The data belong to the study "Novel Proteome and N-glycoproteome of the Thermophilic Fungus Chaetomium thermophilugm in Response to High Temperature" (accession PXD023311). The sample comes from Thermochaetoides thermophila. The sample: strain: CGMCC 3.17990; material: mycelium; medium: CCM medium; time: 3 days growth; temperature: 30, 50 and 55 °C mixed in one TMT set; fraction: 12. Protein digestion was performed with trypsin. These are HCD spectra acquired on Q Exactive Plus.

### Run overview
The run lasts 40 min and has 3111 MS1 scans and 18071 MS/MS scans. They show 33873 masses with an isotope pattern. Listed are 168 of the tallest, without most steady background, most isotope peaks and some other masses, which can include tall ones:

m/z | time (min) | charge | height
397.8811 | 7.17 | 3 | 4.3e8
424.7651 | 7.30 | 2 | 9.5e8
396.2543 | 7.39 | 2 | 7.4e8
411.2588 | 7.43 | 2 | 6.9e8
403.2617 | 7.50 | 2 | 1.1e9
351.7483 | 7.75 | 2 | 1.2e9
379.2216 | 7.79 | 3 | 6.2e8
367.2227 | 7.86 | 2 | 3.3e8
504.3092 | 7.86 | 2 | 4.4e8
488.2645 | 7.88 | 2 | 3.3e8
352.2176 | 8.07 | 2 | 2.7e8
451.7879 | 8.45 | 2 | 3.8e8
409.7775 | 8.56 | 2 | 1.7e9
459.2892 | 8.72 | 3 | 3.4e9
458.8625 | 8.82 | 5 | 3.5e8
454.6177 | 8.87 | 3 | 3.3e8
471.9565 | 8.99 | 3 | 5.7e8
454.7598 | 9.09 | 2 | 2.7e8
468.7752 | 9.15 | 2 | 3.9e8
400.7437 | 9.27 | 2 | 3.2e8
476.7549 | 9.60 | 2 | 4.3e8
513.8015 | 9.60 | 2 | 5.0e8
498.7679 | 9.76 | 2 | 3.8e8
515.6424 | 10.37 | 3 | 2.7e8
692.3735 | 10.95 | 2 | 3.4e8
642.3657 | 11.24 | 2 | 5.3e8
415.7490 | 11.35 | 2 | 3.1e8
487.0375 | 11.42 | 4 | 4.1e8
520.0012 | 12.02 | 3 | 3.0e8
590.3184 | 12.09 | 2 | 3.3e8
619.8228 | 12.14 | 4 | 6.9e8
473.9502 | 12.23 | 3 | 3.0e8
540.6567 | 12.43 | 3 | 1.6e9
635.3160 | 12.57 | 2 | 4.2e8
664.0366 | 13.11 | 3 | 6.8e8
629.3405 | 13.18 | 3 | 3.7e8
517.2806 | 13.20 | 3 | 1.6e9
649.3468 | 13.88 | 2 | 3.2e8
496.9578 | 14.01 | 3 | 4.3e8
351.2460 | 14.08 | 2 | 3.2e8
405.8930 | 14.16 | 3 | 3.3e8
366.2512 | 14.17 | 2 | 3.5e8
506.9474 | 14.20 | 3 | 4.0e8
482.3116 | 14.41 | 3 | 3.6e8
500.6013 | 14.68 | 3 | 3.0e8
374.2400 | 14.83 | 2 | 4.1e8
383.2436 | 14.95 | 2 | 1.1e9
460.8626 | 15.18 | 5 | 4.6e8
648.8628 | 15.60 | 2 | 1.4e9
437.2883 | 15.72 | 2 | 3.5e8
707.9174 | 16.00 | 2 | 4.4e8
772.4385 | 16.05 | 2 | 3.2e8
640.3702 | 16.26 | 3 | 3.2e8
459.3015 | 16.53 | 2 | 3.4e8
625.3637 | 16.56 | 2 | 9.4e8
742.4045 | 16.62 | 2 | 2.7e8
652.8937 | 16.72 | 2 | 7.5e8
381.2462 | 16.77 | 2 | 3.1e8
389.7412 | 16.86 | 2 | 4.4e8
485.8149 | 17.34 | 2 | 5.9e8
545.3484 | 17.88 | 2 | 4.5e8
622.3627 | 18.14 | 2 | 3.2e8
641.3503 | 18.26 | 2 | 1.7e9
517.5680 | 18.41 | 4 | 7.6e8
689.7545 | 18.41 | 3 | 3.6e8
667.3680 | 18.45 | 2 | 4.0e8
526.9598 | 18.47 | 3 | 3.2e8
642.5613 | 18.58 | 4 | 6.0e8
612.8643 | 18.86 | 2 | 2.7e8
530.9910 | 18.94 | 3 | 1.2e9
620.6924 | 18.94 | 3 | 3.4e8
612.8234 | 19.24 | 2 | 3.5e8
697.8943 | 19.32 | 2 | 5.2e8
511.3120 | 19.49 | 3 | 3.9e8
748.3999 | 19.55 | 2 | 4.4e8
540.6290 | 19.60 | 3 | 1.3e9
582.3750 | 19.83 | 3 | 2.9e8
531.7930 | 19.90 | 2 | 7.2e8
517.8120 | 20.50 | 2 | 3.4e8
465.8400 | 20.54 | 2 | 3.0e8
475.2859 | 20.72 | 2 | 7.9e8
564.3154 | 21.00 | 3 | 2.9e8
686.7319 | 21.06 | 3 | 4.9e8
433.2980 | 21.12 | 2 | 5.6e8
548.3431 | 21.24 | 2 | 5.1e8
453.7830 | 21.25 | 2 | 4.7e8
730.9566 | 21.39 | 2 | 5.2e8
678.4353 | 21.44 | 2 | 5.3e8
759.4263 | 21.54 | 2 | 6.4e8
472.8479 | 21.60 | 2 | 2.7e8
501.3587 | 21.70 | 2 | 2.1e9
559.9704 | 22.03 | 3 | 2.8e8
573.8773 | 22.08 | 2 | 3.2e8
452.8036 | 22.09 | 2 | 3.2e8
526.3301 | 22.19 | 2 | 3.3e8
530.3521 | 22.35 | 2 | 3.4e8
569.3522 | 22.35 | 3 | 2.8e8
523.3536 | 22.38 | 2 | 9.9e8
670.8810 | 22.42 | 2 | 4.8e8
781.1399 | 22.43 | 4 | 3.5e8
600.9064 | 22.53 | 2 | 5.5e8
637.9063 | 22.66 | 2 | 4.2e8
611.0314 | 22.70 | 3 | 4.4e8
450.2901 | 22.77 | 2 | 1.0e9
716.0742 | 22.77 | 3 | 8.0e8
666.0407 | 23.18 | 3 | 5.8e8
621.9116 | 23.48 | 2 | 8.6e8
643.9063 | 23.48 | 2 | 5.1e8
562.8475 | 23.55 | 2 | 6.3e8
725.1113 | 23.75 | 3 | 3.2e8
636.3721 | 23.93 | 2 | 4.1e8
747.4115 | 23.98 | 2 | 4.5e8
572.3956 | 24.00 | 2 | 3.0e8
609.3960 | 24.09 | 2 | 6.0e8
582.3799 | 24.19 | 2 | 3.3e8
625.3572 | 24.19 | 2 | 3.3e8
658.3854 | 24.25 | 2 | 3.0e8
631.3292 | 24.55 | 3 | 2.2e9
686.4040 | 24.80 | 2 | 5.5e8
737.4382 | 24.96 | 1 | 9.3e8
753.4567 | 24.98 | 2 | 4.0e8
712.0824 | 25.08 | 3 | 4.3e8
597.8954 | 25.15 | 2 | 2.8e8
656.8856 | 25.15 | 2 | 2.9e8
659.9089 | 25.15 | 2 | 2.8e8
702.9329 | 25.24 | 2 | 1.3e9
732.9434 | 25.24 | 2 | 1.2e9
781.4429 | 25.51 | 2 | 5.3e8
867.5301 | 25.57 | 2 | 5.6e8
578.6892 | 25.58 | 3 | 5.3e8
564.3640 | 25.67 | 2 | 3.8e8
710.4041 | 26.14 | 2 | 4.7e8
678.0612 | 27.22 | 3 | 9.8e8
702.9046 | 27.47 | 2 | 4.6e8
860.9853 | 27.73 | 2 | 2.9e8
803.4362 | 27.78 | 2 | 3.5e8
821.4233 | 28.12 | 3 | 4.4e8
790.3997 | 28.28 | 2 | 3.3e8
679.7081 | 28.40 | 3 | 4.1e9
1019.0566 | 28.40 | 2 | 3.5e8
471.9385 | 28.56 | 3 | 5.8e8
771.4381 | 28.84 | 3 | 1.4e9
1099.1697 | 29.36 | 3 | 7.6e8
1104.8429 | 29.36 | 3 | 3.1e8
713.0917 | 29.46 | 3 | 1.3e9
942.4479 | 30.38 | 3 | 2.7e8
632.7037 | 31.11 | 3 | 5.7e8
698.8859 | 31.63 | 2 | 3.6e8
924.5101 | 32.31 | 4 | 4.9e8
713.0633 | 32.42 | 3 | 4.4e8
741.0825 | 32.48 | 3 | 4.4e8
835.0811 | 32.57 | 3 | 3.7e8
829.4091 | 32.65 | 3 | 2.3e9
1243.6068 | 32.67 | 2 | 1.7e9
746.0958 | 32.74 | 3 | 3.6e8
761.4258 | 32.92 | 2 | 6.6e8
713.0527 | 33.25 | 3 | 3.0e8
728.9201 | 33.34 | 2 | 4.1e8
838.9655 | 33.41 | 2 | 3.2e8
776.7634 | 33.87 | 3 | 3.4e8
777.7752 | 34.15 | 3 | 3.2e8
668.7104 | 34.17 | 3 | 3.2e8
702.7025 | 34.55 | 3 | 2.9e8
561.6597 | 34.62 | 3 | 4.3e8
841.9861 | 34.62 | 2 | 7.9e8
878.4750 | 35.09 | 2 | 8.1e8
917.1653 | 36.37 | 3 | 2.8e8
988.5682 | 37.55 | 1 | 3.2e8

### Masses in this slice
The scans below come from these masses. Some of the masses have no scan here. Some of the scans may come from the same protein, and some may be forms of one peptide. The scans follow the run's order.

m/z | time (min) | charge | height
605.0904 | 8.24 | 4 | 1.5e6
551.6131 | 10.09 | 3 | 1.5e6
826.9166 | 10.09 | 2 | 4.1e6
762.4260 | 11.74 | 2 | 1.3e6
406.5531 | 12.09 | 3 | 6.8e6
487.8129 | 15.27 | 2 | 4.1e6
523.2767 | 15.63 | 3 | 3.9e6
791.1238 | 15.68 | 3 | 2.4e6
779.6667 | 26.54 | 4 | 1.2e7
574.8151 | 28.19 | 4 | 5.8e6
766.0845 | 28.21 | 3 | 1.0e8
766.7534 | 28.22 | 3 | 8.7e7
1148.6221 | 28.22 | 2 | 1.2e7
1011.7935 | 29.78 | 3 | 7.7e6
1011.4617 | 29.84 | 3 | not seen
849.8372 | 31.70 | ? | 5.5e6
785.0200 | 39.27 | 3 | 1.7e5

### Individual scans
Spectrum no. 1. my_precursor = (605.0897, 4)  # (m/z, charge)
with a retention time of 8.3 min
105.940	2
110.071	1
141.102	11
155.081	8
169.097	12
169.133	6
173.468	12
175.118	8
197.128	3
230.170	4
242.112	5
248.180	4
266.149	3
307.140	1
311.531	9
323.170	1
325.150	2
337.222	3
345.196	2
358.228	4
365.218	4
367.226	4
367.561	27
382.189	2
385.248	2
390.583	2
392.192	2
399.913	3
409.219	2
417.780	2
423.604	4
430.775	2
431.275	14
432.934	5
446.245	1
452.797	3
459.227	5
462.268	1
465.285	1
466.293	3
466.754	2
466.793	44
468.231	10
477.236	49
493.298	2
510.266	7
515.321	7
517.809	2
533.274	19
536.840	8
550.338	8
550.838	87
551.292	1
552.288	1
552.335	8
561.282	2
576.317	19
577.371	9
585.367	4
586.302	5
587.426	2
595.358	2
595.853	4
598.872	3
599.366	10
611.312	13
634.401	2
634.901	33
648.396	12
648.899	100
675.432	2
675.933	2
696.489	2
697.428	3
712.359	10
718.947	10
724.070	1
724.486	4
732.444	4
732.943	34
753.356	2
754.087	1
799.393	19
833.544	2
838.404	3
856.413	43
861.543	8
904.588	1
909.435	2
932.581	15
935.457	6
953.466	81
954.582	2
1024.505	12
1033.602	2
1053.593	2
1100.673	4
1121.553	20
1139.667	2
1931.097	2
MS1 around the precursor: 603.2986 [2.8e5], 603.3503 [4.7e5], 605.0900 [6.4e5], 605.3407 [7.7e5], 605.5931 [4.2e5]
Peptide matches: {"[+229.1629]-K[+229.1629]HHAPAPVPAPGSTTTYAR": "firm"}
Fragment ions: imm H (110.071); internal-AP-CO (141.102); internal-PG (155.081); internal-AP (169.097); internal-PV-CO (169.133); y1 (175.118); internal-PV (197.128); whole tag (230.170); internal-PGS (242.112); internal-PAP (266.149); b4(3+) (311.531); internal-PAPG (323.170); internal-PAPV (365.218); b6(3+) (367.561); y3-NH3 (392.192); b7(3+) (399.913); y3 (409.219); b3(2+) (431.275); b8(3+) (432.934); internal-PAPVP (462.268); b9(3+) (465.285); b4(2+) (466.793); y9-H2O(2+) (468.231); y9(2+) (477.236); y4 (510.266); b5(2+) (515.321); b6(2+) (550.838); y11(2+) (561.282); b1 (587.426); b7(2+) (599.366); y5 (611.312); b8(2+) (648.899); a2 (696.489); b9(2+) (697.428); y6 (712.359); b2 (724.486); b10(2+) (732.943); y7 (799.393); a3 (833.544); y8-H2O (838.404); y8 (856.413); b3 (861.543); a4 (904.588); b4 (932.581); y9-H2O (935.457); y9 (953.466); y10 (1024.505); b6 (1100.673); y11 (1121.553)

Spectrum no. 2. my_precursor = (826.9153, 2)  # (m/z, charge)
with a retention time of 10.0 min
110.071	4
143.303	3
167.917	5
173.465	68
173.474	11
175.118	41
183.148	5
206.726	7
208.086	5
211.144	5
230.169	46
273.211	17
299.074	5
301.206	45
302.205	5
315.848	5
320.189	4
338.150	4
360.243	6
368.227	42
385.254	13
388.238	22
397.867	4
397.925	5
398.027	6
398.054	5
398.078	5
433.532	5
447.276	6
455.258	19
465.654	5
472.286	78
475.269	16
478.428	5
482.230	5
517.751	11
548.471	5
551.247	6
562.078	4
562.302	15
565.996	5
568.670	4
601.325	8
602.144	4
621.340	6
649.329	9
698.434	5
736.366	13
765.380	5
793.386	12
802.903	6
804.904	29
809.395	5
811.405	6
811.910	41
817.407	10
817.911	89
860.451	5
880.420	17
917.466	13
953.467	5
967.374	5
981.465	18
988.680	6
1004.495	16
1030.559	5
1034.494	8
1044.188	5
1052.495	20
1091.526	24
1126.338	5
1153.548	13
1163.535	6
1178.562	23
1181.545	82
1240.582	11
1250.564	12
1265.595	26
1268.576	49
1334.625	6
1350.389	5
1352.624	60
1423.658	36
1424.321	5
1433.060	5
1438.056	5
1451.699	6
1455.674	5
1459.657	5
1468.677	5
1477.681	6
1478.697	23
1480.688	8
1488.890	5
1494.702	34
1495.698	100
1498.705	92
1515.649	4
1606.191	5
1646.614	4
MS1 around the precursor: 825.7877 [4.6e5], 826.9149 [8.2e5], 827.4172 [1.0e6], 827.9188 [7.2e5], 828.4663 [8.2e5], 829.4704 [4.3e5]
Peptide matches: {"[+229.1629]-ASSSSSGSTAESPLR": "firm"}
Fragment ions: y1 (175.118); internal-PL-CO (183.148); internal-PL (211.144); whole tag (230.169); a1 (273.211); b1 (301.206); a2 (360.243); y3-NH3 (368.227); y3 (385.254); b2 (388.238); a3 (447.276); y4-NH3 (455.258); y4 (472.286); b3 (475.269); b4 (562.302); y5 (601.325); a5 (621.340); b5 (649.329); b6 (736.366); b7 (793.386); precursor-H2O(2+) (817.911); y8 (860.451); b8 (880.420); y9 (917.466); a9 (953.467); b9 (981.465); y10 (1004.495); b10-H2O (1034.494); b10 (1052.495); y11 (1091.526); a11 (1153.548); b11-H2O (1163.535); y12 (1178.562); b11 (1181.545); a12 (1240.582); b12-H2O (1250.564); y13 (1265.595); b12 (1268.576); y14-H2O (1334.625); y14 (1352.624)

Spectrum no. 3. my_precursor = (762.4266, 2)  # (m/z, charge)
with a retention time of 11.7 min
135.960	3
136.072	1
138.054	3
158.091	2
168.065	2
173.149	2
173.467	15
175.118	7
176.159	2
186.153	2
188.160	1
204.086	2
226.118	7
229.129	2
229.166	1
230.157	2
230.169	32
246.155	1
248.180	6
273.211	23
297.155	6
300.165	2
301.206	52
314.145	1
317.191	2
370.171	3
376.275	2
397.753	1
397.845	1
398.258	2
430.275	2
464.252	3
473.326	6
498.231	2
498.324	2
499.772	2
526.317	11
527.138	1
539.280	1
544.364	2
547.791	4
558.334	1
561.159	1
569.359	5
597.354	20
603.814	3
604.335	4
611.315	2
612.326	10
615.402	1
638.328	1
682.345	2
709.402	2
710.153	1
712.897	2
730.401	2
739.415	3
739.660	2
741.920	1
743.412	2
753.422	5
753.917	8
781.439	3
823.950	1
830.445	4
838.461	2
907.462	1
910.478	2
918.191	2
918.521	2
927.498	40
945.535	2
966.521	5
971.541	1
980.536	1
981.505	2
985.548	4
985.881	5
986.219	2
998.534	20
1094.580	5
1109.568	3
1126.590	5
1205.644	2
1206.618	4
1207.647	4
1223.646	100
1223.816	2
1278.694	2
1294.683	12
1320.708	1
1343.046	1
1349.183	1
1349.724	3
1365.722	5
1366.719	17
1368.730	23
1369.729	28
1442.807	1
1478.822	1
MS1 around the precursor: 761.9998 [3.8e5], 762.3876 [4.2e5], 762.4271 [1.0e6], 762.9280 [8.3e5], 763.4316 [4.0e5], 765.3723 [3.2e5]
Peptide matches: {"[+229.1629]-APQAPSGQQLAAR": "firm"}
Fragment ions: y1-NH3 (158.091); y1 (175.118); internal-PQ (226.118); y2-NH3 (229.129); whole tag (230.169); y2 (246.155); a1 (273.211); internal-PQA (297.155); y3-NH3 (300.165); b1 (301.206); internal-GQQ (314.145); y3 (317.191); internal-PSGQ (370.171); b2 (398.258); y4 (430.275); y9(2+) (464.252); internal-PSGQQ (498.231); a3 (498.324); y10(2+) (499.772); b3 (526.317); y5 (558.334); a4 (569.359); b4 (597.354); y12-NH3(2+) (603.814); internal-PSGQQL (611.315); y12(2+) (612.326); y7 (743.412); precursor-H2O(2+) (753.422); precursor-NH3(2+) (753.917); b6 (781.439); y8 (830.445); b7 (838.461); y9-NH3 (910.478); y9 (927.498); b8 (966.521); y10-NH3 (981.505); y10 (998.534); b9 (1094.580); y11-NH3 (1109.568); y11 (1126.590); y12-H2O (1205.644); y12-NH3 (1206.618); y12 (1223.646); b11 (1278.694); b12 (1349.724)

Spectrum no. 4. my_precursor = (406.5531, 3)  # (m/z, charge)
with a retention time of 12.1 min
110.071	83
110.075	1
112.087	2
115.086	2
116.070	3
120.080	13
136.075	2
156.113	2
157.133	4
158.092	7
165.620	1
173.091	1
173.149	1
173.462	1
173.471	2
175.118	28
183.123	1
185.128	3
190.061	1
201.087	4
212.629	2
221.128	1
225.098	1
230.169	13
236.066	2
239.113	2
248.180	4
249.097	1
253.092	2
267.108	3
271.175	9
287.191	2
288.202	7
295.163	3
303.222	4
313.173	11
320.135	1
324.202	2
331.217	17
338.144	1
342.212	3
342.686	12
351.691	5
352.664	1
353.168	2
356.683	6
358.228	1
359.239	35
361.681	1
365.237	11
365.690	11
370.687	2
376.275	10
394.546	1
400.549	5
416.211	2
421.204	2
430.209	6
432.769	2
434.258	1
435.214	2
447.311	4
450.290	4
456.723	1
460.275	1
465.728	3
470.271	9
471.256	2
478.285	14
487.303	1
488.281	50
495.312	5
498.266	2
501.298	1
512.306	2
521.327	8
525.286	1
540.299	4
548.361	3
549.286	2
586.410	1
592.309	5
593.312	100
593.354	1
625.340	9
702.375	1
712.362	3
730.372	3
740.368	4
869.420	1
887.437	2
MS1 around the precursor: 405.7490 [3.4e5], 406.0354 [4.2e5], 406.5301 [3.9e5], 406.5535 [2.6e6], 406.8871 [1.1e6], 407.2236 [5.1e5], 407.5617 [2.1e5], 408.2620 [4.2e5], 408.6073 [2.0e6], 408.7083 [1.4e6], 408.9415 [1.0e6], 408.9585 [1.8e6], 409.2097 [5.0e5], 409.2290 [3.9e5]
Peptide matches: {"[+229.1629]-TFDHQ[+0.9840]ALR": "firm"}
Fragment ions: imm H (110.071); imm R-NH3 (112.087); imm F (120.080); internal-AL-CO (157.133); y1-NH3 (158.092); internal-Q[+0.9840]A-CO (173.091); y1 (175.118); internal-AL (185.128); internal-Q[+0.9840]A (201.087); internal-DH-CO (225.098); whole tag (230.169); internal-HQ[+0.9840]-CO (239.113); internal-DH (253.092); internal-HQ[+0.9840] (267.108); y2-NH3 (271.175); y2 (288.202); a1 (303.222); y5(2+) (313.173); b1 (331.217); internal-HQ[+0.9840]A (338.144); y3-NH3 (342.212); b4-H2O(2+) (356.683); y3 (359.239); y6-H2O(2+) (361.681); b4(2+) (365.690); y6(2+) (370.687); precursor-H2O(3+) (400.549); b5-H2O(2+) (421.204); b5(2+) (430.209); y7-H2O(2+) (435.214); a2 (450.290); b6-H2O(2+) (456.723); b2-H2O (460.275); b6(2+) (465.728); y4-H2O (470.271); y4-NH3 (471.256); b2 (478.285); y4 (488.281); b3 (593.312); y5 (625.340); a4 (702.375); b4-H2O (712.362); b4 (730.372); y6 (740.368); y7-H2O (869.420); y7 (887.437)

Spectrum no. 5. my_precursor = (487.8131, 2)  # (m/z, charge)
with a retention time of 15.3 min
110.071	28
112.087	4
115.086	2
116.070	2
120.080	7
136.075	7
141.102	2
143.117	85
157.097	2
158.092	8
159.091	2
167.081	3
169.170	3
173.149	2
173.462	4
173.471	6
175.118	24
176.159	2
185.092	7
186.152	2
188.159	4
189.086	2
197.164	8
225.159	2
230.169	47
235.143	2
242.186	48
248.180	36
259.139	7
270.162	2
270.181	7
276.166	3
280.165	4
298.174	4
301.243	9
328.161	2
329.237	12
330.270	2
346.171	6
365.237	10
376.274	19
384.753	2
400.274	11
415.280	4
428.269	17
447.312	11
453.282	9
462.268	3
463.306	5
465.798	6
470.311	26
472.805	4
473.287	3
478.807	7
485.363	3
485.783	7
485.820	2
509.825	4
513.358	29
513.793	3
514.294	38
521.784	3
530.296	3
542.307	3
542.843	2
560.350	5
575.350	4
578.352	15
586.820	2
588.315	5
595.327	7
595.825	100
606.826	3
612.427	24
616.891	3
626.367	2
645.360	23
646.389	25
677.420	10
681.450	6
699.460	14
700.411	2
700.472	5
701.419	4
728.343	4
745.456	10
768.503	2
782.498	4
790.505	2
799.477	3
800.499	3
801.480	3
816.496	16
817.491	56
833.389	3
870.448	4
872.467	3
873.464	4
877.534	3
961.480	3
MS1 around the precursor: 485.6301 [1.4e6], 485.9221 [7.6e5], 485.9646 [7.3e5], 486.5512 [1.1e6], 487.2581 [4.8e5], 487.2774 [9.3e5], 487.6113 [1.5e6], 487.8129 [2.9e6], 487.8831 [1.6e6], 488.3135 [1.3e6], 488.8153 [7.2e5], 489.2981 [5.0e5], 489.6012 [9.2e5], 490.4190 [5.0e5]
Peptide matches: {"[+229.1629]-VALVSTR": "firm"}
Fragment ions: imm R-NH3 (112.087); y1-NH3 (158.092); y1 (175.118); whole tag (230.169); y2-NH3 (259.139); y2 (276.166); a1 (301.243); b1 (329.237); y3-NH3 (346.171); b2 (400.274); y4 (462.268); precursor-H2O(2+) (478.807); a3 (485.363); b3 (513.358); y5 (575.350); b4 (612.427); y6 (646.389); b5-H2O (681.450); b5 (699.460); b6-H2O (782.498); b6 (800.499)

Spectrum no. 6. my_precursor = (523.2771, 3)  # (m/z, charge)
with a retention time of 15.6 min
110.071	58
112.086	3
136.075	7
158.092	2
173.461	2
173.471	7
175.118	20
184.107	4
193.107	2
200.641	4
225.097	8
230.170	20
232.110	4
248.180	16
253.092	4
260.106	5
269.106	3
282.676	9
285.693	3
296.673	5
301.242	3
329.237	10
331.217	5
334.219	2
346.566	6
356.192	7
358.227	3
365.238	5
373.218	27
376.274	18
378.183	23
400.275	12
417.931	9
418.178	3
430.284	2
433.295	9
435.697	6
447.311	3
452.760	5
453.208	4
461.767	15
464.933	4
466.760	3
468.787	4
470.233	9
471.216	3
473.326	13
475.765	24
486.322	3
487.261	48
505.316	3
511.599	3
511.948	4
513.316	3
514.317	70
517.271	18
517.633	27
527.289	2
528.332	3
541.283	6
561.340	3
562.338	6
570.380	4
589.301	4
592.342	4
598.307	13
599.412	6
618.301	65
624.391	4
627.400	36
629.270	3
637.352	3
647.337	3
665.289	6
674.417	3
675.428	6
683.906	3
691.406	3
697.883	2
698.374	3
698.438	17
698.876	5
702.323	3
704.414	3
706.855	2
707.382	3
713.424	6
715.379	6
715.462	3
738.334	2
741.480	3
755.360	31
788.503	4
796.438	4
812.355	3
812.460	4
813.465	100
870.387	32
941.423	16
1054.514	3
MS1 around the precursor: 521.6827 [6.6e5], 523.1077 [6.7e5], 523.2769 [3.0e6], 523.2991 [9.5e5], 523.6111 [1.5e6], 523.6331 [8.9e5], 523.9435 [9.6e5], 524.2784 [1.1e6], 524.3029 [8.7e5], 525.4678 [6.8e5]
Peptide matches: {"[+229.1629]-VANLADHMNPTR": "firm"}
Fragment ions: imm H (110.071); imm R-NH3 (112.086); y1-NH3 (158.092); y1 (175.118); internal-DH-CO (225.097); whole tag (230.170); internal-DH (253.092); internal-HM (269.106); a1 (301.242); b1 (329.237); y3-NH3 (356.192); y3 (373.218); y6(2+) (378.183); b2 (400.275); y7(2+) (435.697); b7-H2O(2+) (466.760); y4-NH3 (470.233); y8(2+) (471.216); b7(2+) (475.765); a3 (486.322); y4 (487.261); b3 (514.317); precursor-H2O(3+) (517.271); b8(2+) (541.283); b9-H2O(2+) (589.301); b9(2+) (598.307); y5 (618.301); b4 (627.400); b5 (698.438); y6-NH3 (738.334); y6 (755.360); b6-NH3 (796.438); b6 (813.465); y7 (870.387); y8 (941.423); y9 (1054.514)

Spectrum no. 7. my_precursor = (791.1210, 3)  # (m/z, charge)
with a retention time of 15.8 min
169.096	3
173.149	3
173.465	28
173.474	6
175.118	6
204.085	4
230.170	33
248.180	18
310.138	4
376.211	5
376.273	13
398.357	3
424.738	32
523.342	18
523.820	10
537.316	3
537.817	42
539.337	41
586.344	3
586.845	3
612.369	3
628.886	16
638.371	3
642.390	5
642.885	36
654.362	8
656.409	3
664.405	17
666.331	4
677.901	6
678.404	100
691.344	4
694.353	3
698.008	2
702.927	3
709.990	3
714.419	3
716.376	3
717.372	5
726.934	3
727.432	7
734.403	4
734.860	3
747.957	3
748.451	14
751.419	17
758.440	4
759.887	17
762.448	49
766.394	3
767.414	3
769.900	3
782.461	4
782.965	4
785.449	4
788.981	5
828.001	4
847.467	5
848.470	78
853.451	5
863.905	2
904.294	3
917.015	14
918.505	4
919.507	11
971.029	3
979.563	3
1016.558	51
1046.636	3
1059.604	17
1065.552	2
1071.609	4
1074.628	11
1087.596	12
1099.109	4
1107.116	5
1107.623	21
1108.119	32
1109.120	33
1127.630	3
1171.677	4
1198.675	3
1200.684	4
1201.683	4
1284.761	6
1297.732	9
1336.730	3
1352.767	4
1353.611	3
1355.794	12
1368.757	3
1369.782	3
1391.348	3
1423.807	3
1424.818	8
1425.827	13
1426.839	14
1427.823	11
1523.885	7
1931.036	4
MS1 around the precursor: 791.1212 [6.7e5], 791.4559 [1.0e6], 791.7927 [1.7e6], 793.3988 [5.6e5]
Peptide matches: {"[+229.1629]-GQSSQK[+229.1629]PLAPAPPDYK[+229.1629]": "firm"}
Fragment ions: internal-AP (169.096); whole tag (230.170); internal-PPD (310.138); y4(2+) (376.211); y1 (376.273); y5(2+) (424.738); b6(2+) (537.817); y2 (539.337); b7(2+) (586.344); b7(2+) iso1 (586.845); b8(2+) (642.885); y3 (654.362); b9(2+) (678.404); b5 (717.372); b10(2+) (726.934); y4 (751.419); b11(2+) (762.448); precursor-NH3(3+) (785.449); y11(2+) (828.001); y5 (848.470); b14(2+) (917.015); y6 (919.507); y7 (1016.558); a6 (1046.636); b6 (1074.628); y8 (1087.596); b7 (1171.677); y9 (1200.684); y9 iso1 (1201.683); b8 (1284.761); y10 (1297.732); b9 (1355.794); b11 (1523.885)

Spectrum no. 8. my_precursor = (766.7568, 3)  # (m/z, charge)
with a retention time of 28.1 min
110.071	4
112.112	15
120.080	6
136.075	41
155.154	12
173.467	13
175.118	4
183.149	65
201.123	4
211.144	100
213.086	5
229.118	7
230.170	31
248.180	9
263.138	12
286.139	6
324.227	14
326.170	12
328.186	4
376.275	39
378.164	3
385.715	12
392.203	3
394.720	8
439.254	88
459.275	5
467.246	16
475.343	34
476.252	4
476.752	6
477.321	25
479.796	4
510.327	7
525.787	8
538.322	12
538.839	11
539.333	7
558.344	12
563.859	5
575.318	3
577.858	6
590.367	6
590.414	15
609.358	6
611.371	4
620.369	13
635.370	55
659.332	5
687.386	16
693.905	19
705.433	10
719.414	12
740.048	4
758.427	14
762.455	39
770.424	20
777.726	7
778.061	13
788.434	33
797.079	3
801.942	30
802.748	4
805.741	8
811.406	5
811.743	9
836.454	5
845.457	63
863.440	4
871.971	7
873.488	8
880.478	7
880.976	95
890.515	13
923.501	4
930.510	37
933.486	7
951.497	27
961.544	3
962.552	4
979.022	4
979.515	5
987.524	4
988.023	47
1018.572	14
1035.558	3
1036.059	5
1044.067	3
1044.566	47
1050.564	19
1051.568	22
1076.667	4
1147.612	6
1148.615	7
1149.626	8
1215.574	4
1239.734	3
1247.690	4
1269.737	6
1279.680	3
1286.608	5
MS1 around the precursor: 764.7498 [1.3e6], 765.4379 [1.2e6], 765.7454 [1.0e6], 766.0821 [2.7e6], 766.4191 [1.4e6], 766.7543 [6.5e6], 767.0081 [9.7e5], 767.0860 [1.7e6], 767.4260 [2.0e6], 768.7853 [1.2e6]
Peptide matches: {"[+229.1629]-ASAVETYVVEGAQGDLTK[+229.1629] at M+2": "firm"}
Fragment ions: imm Y (136.075); whole tag (230.170); internal-VEG (286.139); internal-VVE (328.186); y1 (376.275); b3 (459.275); y2 (477.321); b4 (558.344); b5 (687.386); y4 (705.433); y5 (762.455); b6-H2O (770.424); b6 (788.434); y6-NH3 (873.488); y6 (890.515); a7 (923.501); b7-H2O (933.486); b7 (951.497); y7 (961.544); y7 iso1 (962.552); y8 (1018.572); b8 (1050.564); b8 iso1 (1051.568); y9 (1147.612); precursor(2+) (1148.615); b9 (1149.626)

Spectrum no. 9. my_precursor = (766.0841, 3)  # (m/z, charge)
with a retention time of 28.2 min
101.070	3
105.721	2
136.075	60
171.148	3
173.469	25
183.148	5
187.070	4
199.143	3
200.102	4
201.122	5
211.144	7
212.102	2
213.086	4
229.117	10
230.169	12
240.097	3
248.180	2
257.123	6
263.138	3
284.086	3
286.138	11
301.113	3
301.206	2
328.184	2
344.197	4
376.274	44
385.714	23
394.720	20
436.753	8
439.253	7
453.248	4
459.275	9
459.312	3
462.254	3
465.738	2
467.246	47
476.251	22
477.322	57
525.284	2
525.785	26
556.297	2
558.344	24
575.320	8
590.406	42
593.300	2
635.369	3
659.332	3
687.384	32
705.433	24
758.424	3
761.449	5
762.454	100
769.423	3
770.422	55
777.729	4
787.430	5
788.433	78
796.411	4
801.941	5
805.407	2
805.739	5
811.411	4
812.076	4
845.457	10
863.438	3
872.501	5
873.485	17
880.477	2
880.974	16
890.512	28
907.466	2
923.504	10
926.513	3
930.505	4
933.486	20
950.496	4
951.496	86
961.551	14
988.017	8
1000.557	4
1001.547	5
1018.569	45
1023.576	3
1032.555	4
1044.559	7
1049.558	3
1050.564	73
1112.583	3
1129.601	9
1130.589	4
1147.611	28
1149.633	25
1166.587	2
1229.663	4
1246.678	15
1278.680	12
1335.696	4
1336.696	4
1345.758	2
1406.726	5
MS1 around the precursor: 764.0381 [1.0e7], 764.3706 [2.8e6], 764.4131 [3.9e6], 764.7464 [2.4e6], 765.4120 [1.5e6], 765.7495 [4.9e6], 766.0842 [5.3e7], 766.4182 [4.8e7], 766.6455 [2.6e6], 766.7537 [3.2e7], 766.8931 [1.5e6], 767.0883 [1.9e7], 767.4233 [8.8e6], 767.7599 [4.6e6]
Peptide matches: {"[+229.1629]-ASAVETYVVEGAQGDLTK[+229.1629]": "firm"}
Fragment ions: imm Q (101.070); imm Y (136.075); internal-VV-CO (171.148); internal-EG (187.070); internal-VV (199.143); internal-AQ (200.102); internal-VE-CO (201.122); internal-VE (229.117); whole tag (230.169); internal-GAQ (257.123); internal-YV (263.138); internal-VEG (286.138); internal-QGD (301.113); b1 (301.206); internal-VVE (328.184); y1 (376.274); y6-H2O(2+) (436.753); b3 (459.275); y2-H2O (459.312); y2 (477.322); b4 (558.344); y3 (590.406); b5 (687.384); y4 (705.433); y5 (762.454); b6-H2O (770.422); b6 (788.433); y6-H2O (872.501); y6-NH3 (873.485); y6 (890.512); a7 (923.504); b7-H2O (933.486); b7 (951.496); y7 (961.551); y8-H2O (1000.557); y8-NH3 (1001.547); y8 (1018.569); b8-H2O (1032.555); b8 (1050.564); y9-H2O (1129.601); y9-NH3 (1130.589); y9 (1147.611); b9 (1149.633); y10-NH3 (1229.663); y10 (1246.678); b10 (1278.680); b11 (1335.696); b11 iso1 (1336.696); y11 (1345.758); b12 (1406.726)

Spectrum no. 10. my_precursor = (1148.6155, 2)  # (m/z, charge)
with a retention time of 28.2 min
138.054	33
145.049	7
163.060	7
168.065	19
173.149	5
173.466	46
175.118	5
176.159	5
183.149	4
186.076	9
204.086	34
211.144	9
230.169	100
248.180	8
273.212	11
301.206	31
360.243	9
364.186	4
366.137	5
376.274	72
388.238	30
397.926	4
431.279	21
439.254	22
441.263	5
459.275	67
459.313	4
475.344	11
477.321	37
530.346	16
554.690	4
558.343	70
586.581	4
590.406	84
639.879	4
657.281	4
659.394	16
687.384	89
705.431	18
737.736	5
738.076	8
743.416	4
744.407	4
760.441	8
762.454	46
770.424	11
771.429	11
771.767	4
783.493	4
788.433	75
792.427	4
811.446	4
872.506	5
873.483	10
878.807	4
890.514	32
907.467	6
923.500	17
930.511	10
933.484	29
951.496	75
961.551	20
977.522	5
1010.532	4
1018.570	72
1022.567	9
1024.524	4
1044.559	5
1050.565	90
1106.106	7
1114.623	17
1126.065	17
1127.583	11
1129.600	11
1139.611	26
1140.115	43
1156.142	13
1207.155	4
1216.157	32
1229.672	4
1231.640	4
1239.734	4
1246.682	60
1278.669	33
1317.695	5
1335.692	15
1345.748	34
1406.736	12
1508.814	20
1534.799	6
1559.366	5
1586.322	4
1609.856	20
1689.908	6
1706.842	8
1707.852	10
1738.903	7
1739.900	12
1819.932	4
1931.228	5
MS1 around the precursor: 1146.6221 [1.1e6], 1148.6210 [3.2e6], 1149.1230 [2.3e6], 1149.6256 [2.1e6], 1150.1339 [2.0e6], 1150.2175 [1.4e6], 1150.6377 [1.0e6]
The same neutral mass as scan 9, in a different charge state and at about the same time. Shared peaks include that scan's y3, y4, y5, y6, y7, y8, y10 and y11.
Peptide matches: {"[+229.1629]-ASAVETYVVEGAQGDLTK[+229.1629]": "good"}
Fragment ions: whole tag (230.169); a1 (273.212); b1 (301.206); a2 (360.243); internal-TYV (364.186); y1 (376.274); b2 (388.238); a3 (431.279); b3-H2O (441.263); b3 (459.275); y2-H2O (459.313); y2 (477.321); a4 (530.346); b4 (558.343); y3 (590.406); a5 (659.394); b5 (687.384); y4 (705.431); a6 (760.441); y5 (762.454); b6-H2O (770.424); b6 (788.433); y6-H2O (872.506); y6-NH3 (873.483); y6 (890.514); a7 (923.500); b7-H2O (933.484); b7 (951.496); y7 (961.551); y8 (1018.570); a8 (1022.567); b8 (1050.565); y9-H2O (1129.600); precursor-H2O(2+) (1139.611); precursor-NH3(2+) (1140.115); y10 (1246.682); b10 (1278.669); b11-H2O (1317.695); b11 (1335.692); y11 (1345.748); b12 (1406.736); y12 (1508.814); b13 (1534.799); y13 (1609.856); b15 (1706.842); b15 iso1 (1707.852); y14 (1738.903); y14 iso1 (1739.900); b16 (1819.932)

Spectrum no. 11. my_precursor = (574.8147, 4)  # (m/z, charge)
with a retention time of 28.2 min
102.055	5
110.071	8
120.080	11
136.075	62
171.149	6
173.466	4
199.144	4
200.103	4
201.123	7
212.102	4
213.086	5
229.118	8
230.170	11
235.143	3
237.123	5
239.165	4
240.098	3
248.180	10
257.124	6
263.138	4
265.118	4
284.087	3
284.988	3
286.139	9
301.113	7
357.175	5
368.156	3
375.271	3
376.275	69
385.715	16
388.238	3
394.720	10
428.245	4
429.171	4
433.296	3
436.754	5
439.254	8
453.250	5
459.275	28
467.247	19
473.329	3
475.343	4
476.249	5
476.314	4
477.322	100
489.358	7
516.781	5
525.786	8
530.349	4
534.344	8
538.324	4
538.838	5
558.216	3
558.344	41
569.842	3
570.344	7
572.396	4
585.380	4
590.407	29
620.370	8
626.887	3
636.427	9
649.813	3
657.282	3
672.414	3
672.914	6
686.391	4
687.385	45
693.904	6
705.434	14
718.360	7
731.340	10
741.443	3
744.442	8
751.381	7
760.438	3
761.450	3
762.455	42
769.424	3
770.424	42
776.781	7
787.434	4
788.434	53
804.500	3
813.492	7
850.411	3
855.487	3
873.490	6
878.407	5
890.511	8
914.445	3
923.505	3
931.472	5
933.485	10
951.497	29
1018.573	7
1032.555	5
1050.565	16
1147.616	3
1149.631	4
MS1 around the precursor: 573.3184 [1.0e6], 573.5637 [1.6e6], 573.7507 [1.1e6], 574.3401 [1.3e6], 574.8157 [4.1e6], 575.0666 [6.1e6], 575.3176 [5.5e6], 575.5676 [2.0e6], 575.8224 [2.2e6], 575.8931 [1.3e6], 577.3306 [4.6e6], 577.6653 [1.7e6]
The same neutral mass as scan 9, in a different charge state and at about the same time. The peaks in common include scan 9's y1, y2, y3, y4, y5, y6, y8 and y9.
Peptide matches: {"[+229.1629]-ASAVETYVVEGAQGDLTK[+229.1629]": "firm"}
Fragment ions: imm E (102.055); imm Y (136.075); internal-VV-CO (171.149); internal-VV (199.144); internal-AQ (200.103); internal-VE-CO (201.123); internal-VE (229.118); whole tag (230.170); internal-YV-CO (235.143); internal-TY-CO (237.123); y2(2+) (239.165); internal-GAQ (257.124); internal-YV (263.138); internal-TY (265.118); internal-VEG (286.139); internal-QGD (301.113); internal-VEGA (357.175); y1 (376.275); b2 (388.238); y6-H2O(2+) (436.754); b3 (459.275); y2 (477.322); a4 (530.349); b4 (558.344); y3-H2O (572.396); y3 (590.407); b5 (687.385); y4 (705.434); y5-H2O (744.442); a6 (760.438); y5 (762.455); b6-H2O (770.424); b6 (788.434); y6-NH3 (873.490); y6 (890.511); a7 (923.505); b7-H2O (933.485); b7 (951.497); y8 (1018.573); b8-H2O (1032.555); b8 (1050.565); y9 (1147.616); b9 (1149.631)

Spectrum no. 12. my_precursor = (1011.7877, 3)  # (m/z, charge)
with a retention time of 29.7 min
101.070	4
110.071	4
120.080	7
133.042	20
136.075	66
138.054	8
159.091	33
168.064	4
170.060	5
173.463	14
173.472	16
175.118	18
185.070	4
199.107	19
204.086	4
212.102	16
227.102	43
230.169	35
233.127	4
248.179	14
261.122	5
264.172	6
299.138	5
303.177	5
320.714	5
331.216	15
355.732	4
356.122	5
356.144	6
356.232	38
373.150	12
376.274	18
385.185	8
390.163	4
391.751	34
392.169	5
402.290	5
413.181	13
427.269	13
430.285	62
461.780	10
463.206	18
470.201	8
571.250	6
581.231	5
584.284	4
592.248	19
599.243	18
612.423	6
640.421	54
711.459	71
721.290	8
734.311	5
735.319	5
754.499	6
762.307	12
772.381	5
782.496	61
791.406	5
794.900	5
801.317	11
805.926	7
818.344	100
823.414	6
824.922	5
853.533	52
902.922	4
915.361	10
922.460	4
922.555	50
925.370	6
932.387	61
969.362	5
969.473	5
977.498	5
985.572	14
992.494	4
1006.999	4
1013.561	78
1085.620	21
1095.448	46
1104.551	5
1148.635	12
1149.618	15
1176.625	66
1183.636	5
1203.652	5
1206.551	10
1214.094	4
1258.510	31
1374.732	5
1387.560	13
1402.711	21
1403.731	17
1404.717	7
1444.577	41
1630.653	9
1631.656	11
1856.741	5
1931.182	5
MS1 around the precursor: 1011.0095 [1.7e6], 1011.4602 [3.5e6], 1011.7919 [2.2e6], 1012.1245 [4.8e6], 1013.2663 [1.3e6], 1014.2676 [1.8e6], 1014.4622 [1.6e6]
Peptide matches: {"[+229.1629]-TVPLAAAC[+57.0215]YPEWGEYYNPEEC[+57.0215]QR at M+1": "good"}
Fragment ions: imm Q (101.070); imm C(cam) (133.042); imm Y (136.075); imm W (159.091); y1 (175.118); internal-PE-CO (199.107); internal-NP (212.102); internal-PE (227.102); whole tag (230.169); internal-YP-CO (233.127); internal-YP (261.122); y2 (303.177); b1 (331.216); internal-PEE (356.144); internal-EWG (373.150); internal-YPE (390.163); a2 (402.290); internal-PEW (413.181); b2 (430.285); y3 (463.206); internal-PEWG (470.201); internal-PLAAAC[+57.0215] (584.284); y4 (592.248); internal-PEWGE (599.243); a4 (612.423); b4 (640.421); b5 (711.459); y5 (721.290); a6 (754.499); internal-PEWGEY (762.307); b6 (782.496); y6-NH3 (801.317); y6 (818.344); b7 (853.533); y7-NH3 (915.361); y7 (932.387); a8 (985.572); b8 (1013.561); y8 (1095.448); a9 (1148.635); b9 (1176.625); y9 (1258.510); a11 (1374.732); y10 (1387.560); b11 (1402.711); y11 (1444.577); y12 (1630.653); y12 iso1 (1631.656); y14 (1856.741)

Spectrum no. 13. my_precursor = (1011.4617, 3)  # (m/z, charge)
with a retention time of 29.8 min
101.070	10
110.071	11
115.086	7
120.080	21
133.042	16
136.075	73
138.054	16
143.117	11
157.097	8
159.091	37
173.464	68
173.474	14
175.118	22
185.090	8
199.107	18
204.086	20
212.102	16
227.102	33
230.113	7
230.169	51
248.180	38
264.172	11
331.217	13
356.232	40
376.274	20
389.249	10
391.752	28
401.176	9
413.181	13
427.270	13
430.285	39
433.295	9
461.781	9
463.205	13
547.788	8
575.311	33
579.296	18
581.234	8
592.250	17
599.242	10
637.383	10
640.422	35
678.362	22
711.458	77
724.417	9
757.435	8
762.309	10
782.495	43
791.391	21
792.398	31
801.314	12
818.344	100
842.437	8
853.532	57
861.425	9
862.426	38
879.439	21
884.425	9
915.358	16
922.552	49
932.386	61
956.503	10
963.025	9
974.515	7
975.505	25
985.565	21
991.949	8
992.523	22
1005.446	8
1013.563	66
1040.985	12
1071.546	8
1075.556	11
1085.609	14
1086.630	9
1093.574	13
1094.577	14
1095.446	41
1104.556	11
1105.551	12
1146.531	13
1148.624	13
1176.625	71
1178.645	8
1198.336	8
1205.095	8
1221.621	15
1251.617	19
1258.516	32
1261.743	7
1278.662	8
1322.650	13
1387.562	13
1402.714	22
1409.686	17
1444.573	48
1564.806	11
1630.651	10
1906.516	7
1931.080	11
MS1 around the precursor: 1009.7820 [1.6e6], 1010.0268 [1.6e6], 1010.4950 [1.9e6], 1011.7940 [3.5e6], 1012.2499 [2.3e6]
Peptide matches: {"[+229.1629]-TVPLAAAC[+57.0215]YPEWGEYYNPEEC[+57.0215]QR": "firm"}
Fragment ions: imm Q (101.070); imm C(cam) (133.042); imm Y (136.075); imm W (159.091); y1 (175.118); internal-PE-CO (199.107); internal-NP (212.102); internal-PE (227.102); whole tag (230.169); b1 (331.217); internal-PEW (413.181); b2 (430.285); y3 (463.205); y4 (592.250); internal-PEWGE (599.242); b4 (640.422); b5 (711.458); internal-PEWGEY (762.309); b6 (782.495); y6-NH3 (801.314); y6 (818.344); b7 (853.532); y7-NH3 (915.358); y7 (932.386); a8 (985.565); b8 (1013.563); y8 (1095.446); a9 (1148.624); b9 (1176.625); y9 (1258.516); y10 (1387.562); b11 (1402.714); y11 (1444.573); y12 (1630.651)

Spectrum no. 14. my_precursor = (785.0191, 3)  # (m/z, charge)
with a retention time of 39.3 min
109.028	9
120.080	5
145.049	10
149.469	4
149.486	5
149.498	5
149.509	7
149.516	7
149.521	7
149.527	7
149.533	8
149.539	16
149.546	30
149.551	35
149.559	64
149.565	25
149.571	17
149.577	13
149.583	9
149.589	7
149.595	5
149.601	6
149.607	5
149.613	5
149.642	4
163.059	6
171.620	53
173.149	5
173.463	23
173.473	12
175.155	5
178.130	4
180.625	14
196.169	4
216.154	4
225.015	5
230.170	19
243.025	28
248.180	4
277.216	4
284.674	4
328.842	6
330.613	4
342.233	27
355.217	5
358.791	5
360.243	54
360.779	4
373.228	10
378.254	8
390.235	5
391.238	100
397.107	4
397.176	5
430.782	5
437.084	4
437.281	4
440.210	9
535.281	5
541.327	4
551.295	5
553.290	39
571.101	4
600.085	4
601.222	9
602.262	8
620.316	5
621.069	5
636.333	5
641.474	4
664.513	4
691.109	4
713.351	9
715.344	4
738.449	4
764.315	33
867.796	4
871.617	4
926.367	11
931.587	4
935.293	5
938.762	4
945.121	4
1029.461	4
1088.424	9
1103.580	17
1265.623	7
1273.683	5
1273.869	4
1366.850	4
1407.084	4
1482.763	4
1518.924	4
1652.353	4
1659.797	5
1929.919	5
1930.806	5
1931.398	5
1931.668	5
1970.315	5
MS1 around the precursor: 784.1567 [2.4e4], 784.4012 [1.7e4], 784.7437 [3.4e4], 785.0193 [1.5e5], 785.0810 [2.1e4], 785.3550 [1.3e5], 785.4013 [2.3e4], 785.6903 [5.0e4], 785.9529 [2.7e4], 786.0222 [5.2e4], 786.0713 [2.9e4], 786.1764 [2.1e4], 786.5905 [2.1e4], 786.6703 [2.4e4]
Peptide matches: unidentified

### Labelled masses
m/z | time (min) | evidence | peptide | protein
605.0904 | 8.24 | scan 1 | [+229.1629]-K[+229.1629]HHAPAPVPAPGSTTTYAR | Ubiquitin-like modifier-activating enzyme ATG7 (G0SDM2)
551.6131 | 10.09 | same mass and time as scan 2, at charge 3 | [+229.1629]-ASSSSSGSTAESPLR | quinol--cytochrome-c reductase (G0SES2)
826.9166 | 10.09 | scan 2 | [+229.1629]-ASSSSSGSTAESPLR | quinol--cytochrome-c reductase (G0SES2)
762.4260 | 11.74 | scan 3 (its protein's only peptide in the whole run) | [+229.1629]-APQAPSGQQLAAR | NCT transcriptional regulatory complex subunit A (G0S4E9) (rests on one peptide)
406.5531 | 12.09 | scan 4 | [+229.1629]-TFDHQ[+0.9840]ALR | quinol--cytochrome-c reductase (G0SES2)
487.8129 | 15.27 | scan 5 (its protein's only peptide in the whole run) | [+229.1629]-VALVSTR | Uncharacterized protein (G0SCW2) (rests on one peptide)
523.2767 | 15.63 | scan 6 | [+229.1629]-VANLADHMNPTR | Ubiquitin-like modifier-activating enzyme ATG7 (G0SDM2)
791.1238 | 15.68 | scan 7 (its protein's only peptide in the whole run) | [+229.1629]-GQSSQK[+229.1629]PLAPAPPDYK[+229.1629] | Putative fork head protein (G0S6Y3) (rests on one peptide)
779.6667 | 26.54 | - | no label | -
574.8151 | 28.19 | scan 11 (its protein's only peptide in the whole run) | [+229.1629]-ASAVETYVVEGAQGDLTK[+229.1629] | CTHT_0041430 (rests on one peptide)
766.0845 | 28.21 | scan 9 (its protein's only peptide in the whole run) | [+229.1629]-ASAVETYVVEGAQGDLTK[+229.1629] | CTHT_0041430 (rests on one peptide)
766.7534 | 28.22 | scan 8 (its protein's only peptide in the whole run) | [+229.1629]-ASAVETYVVEGAQGDLTK[+229.1629] at M+2 | CTHT_0041430 (rests on one peptide)
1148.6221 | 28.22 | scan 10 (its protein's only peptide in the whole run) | [+229.1629]-ASAVETYVVEGAQGDLTK[+229.1629] | CTHT_0041430 (rests on one peptide)
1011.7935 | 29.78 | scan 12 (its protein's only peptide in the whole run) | [+229.1629]-TVPLAAAC[+57.0215]YPEWGEYYNPEEC[+57.0215]QR at M+1 | Isoamyl alcohol oxidase-like protein (G0SEM1) (rests on one peptide)
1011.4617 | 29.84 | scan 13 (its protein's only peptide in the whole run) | [+229.1629]-TVPLAAAC[+57.0215]YPEWGEYYNPEEC[+57.0215]QR | Isoamyl alcohol oxidase-like protein (G0SEM1) (rests on one peptide)
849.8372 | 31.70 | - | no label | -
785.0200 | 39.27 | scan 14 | no label | -

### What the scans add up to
- Scans 1 and 6: 2 peptides of Ubiquitin-like modifier-activating enzyme ATG7 (CTHT_0052280, G0SDM2, Chaetomium thermophilum). These scans cover residues 324-335 and 578-596 of its 699 residues.
- Scans 2 and 4: 2 peptides of quinol--cytochrome-c reductase (CTHT_0059510, G0SES2, Chaetomium thermophilum). These scans cover residues 28-42 and 94-101 of its 324 residues.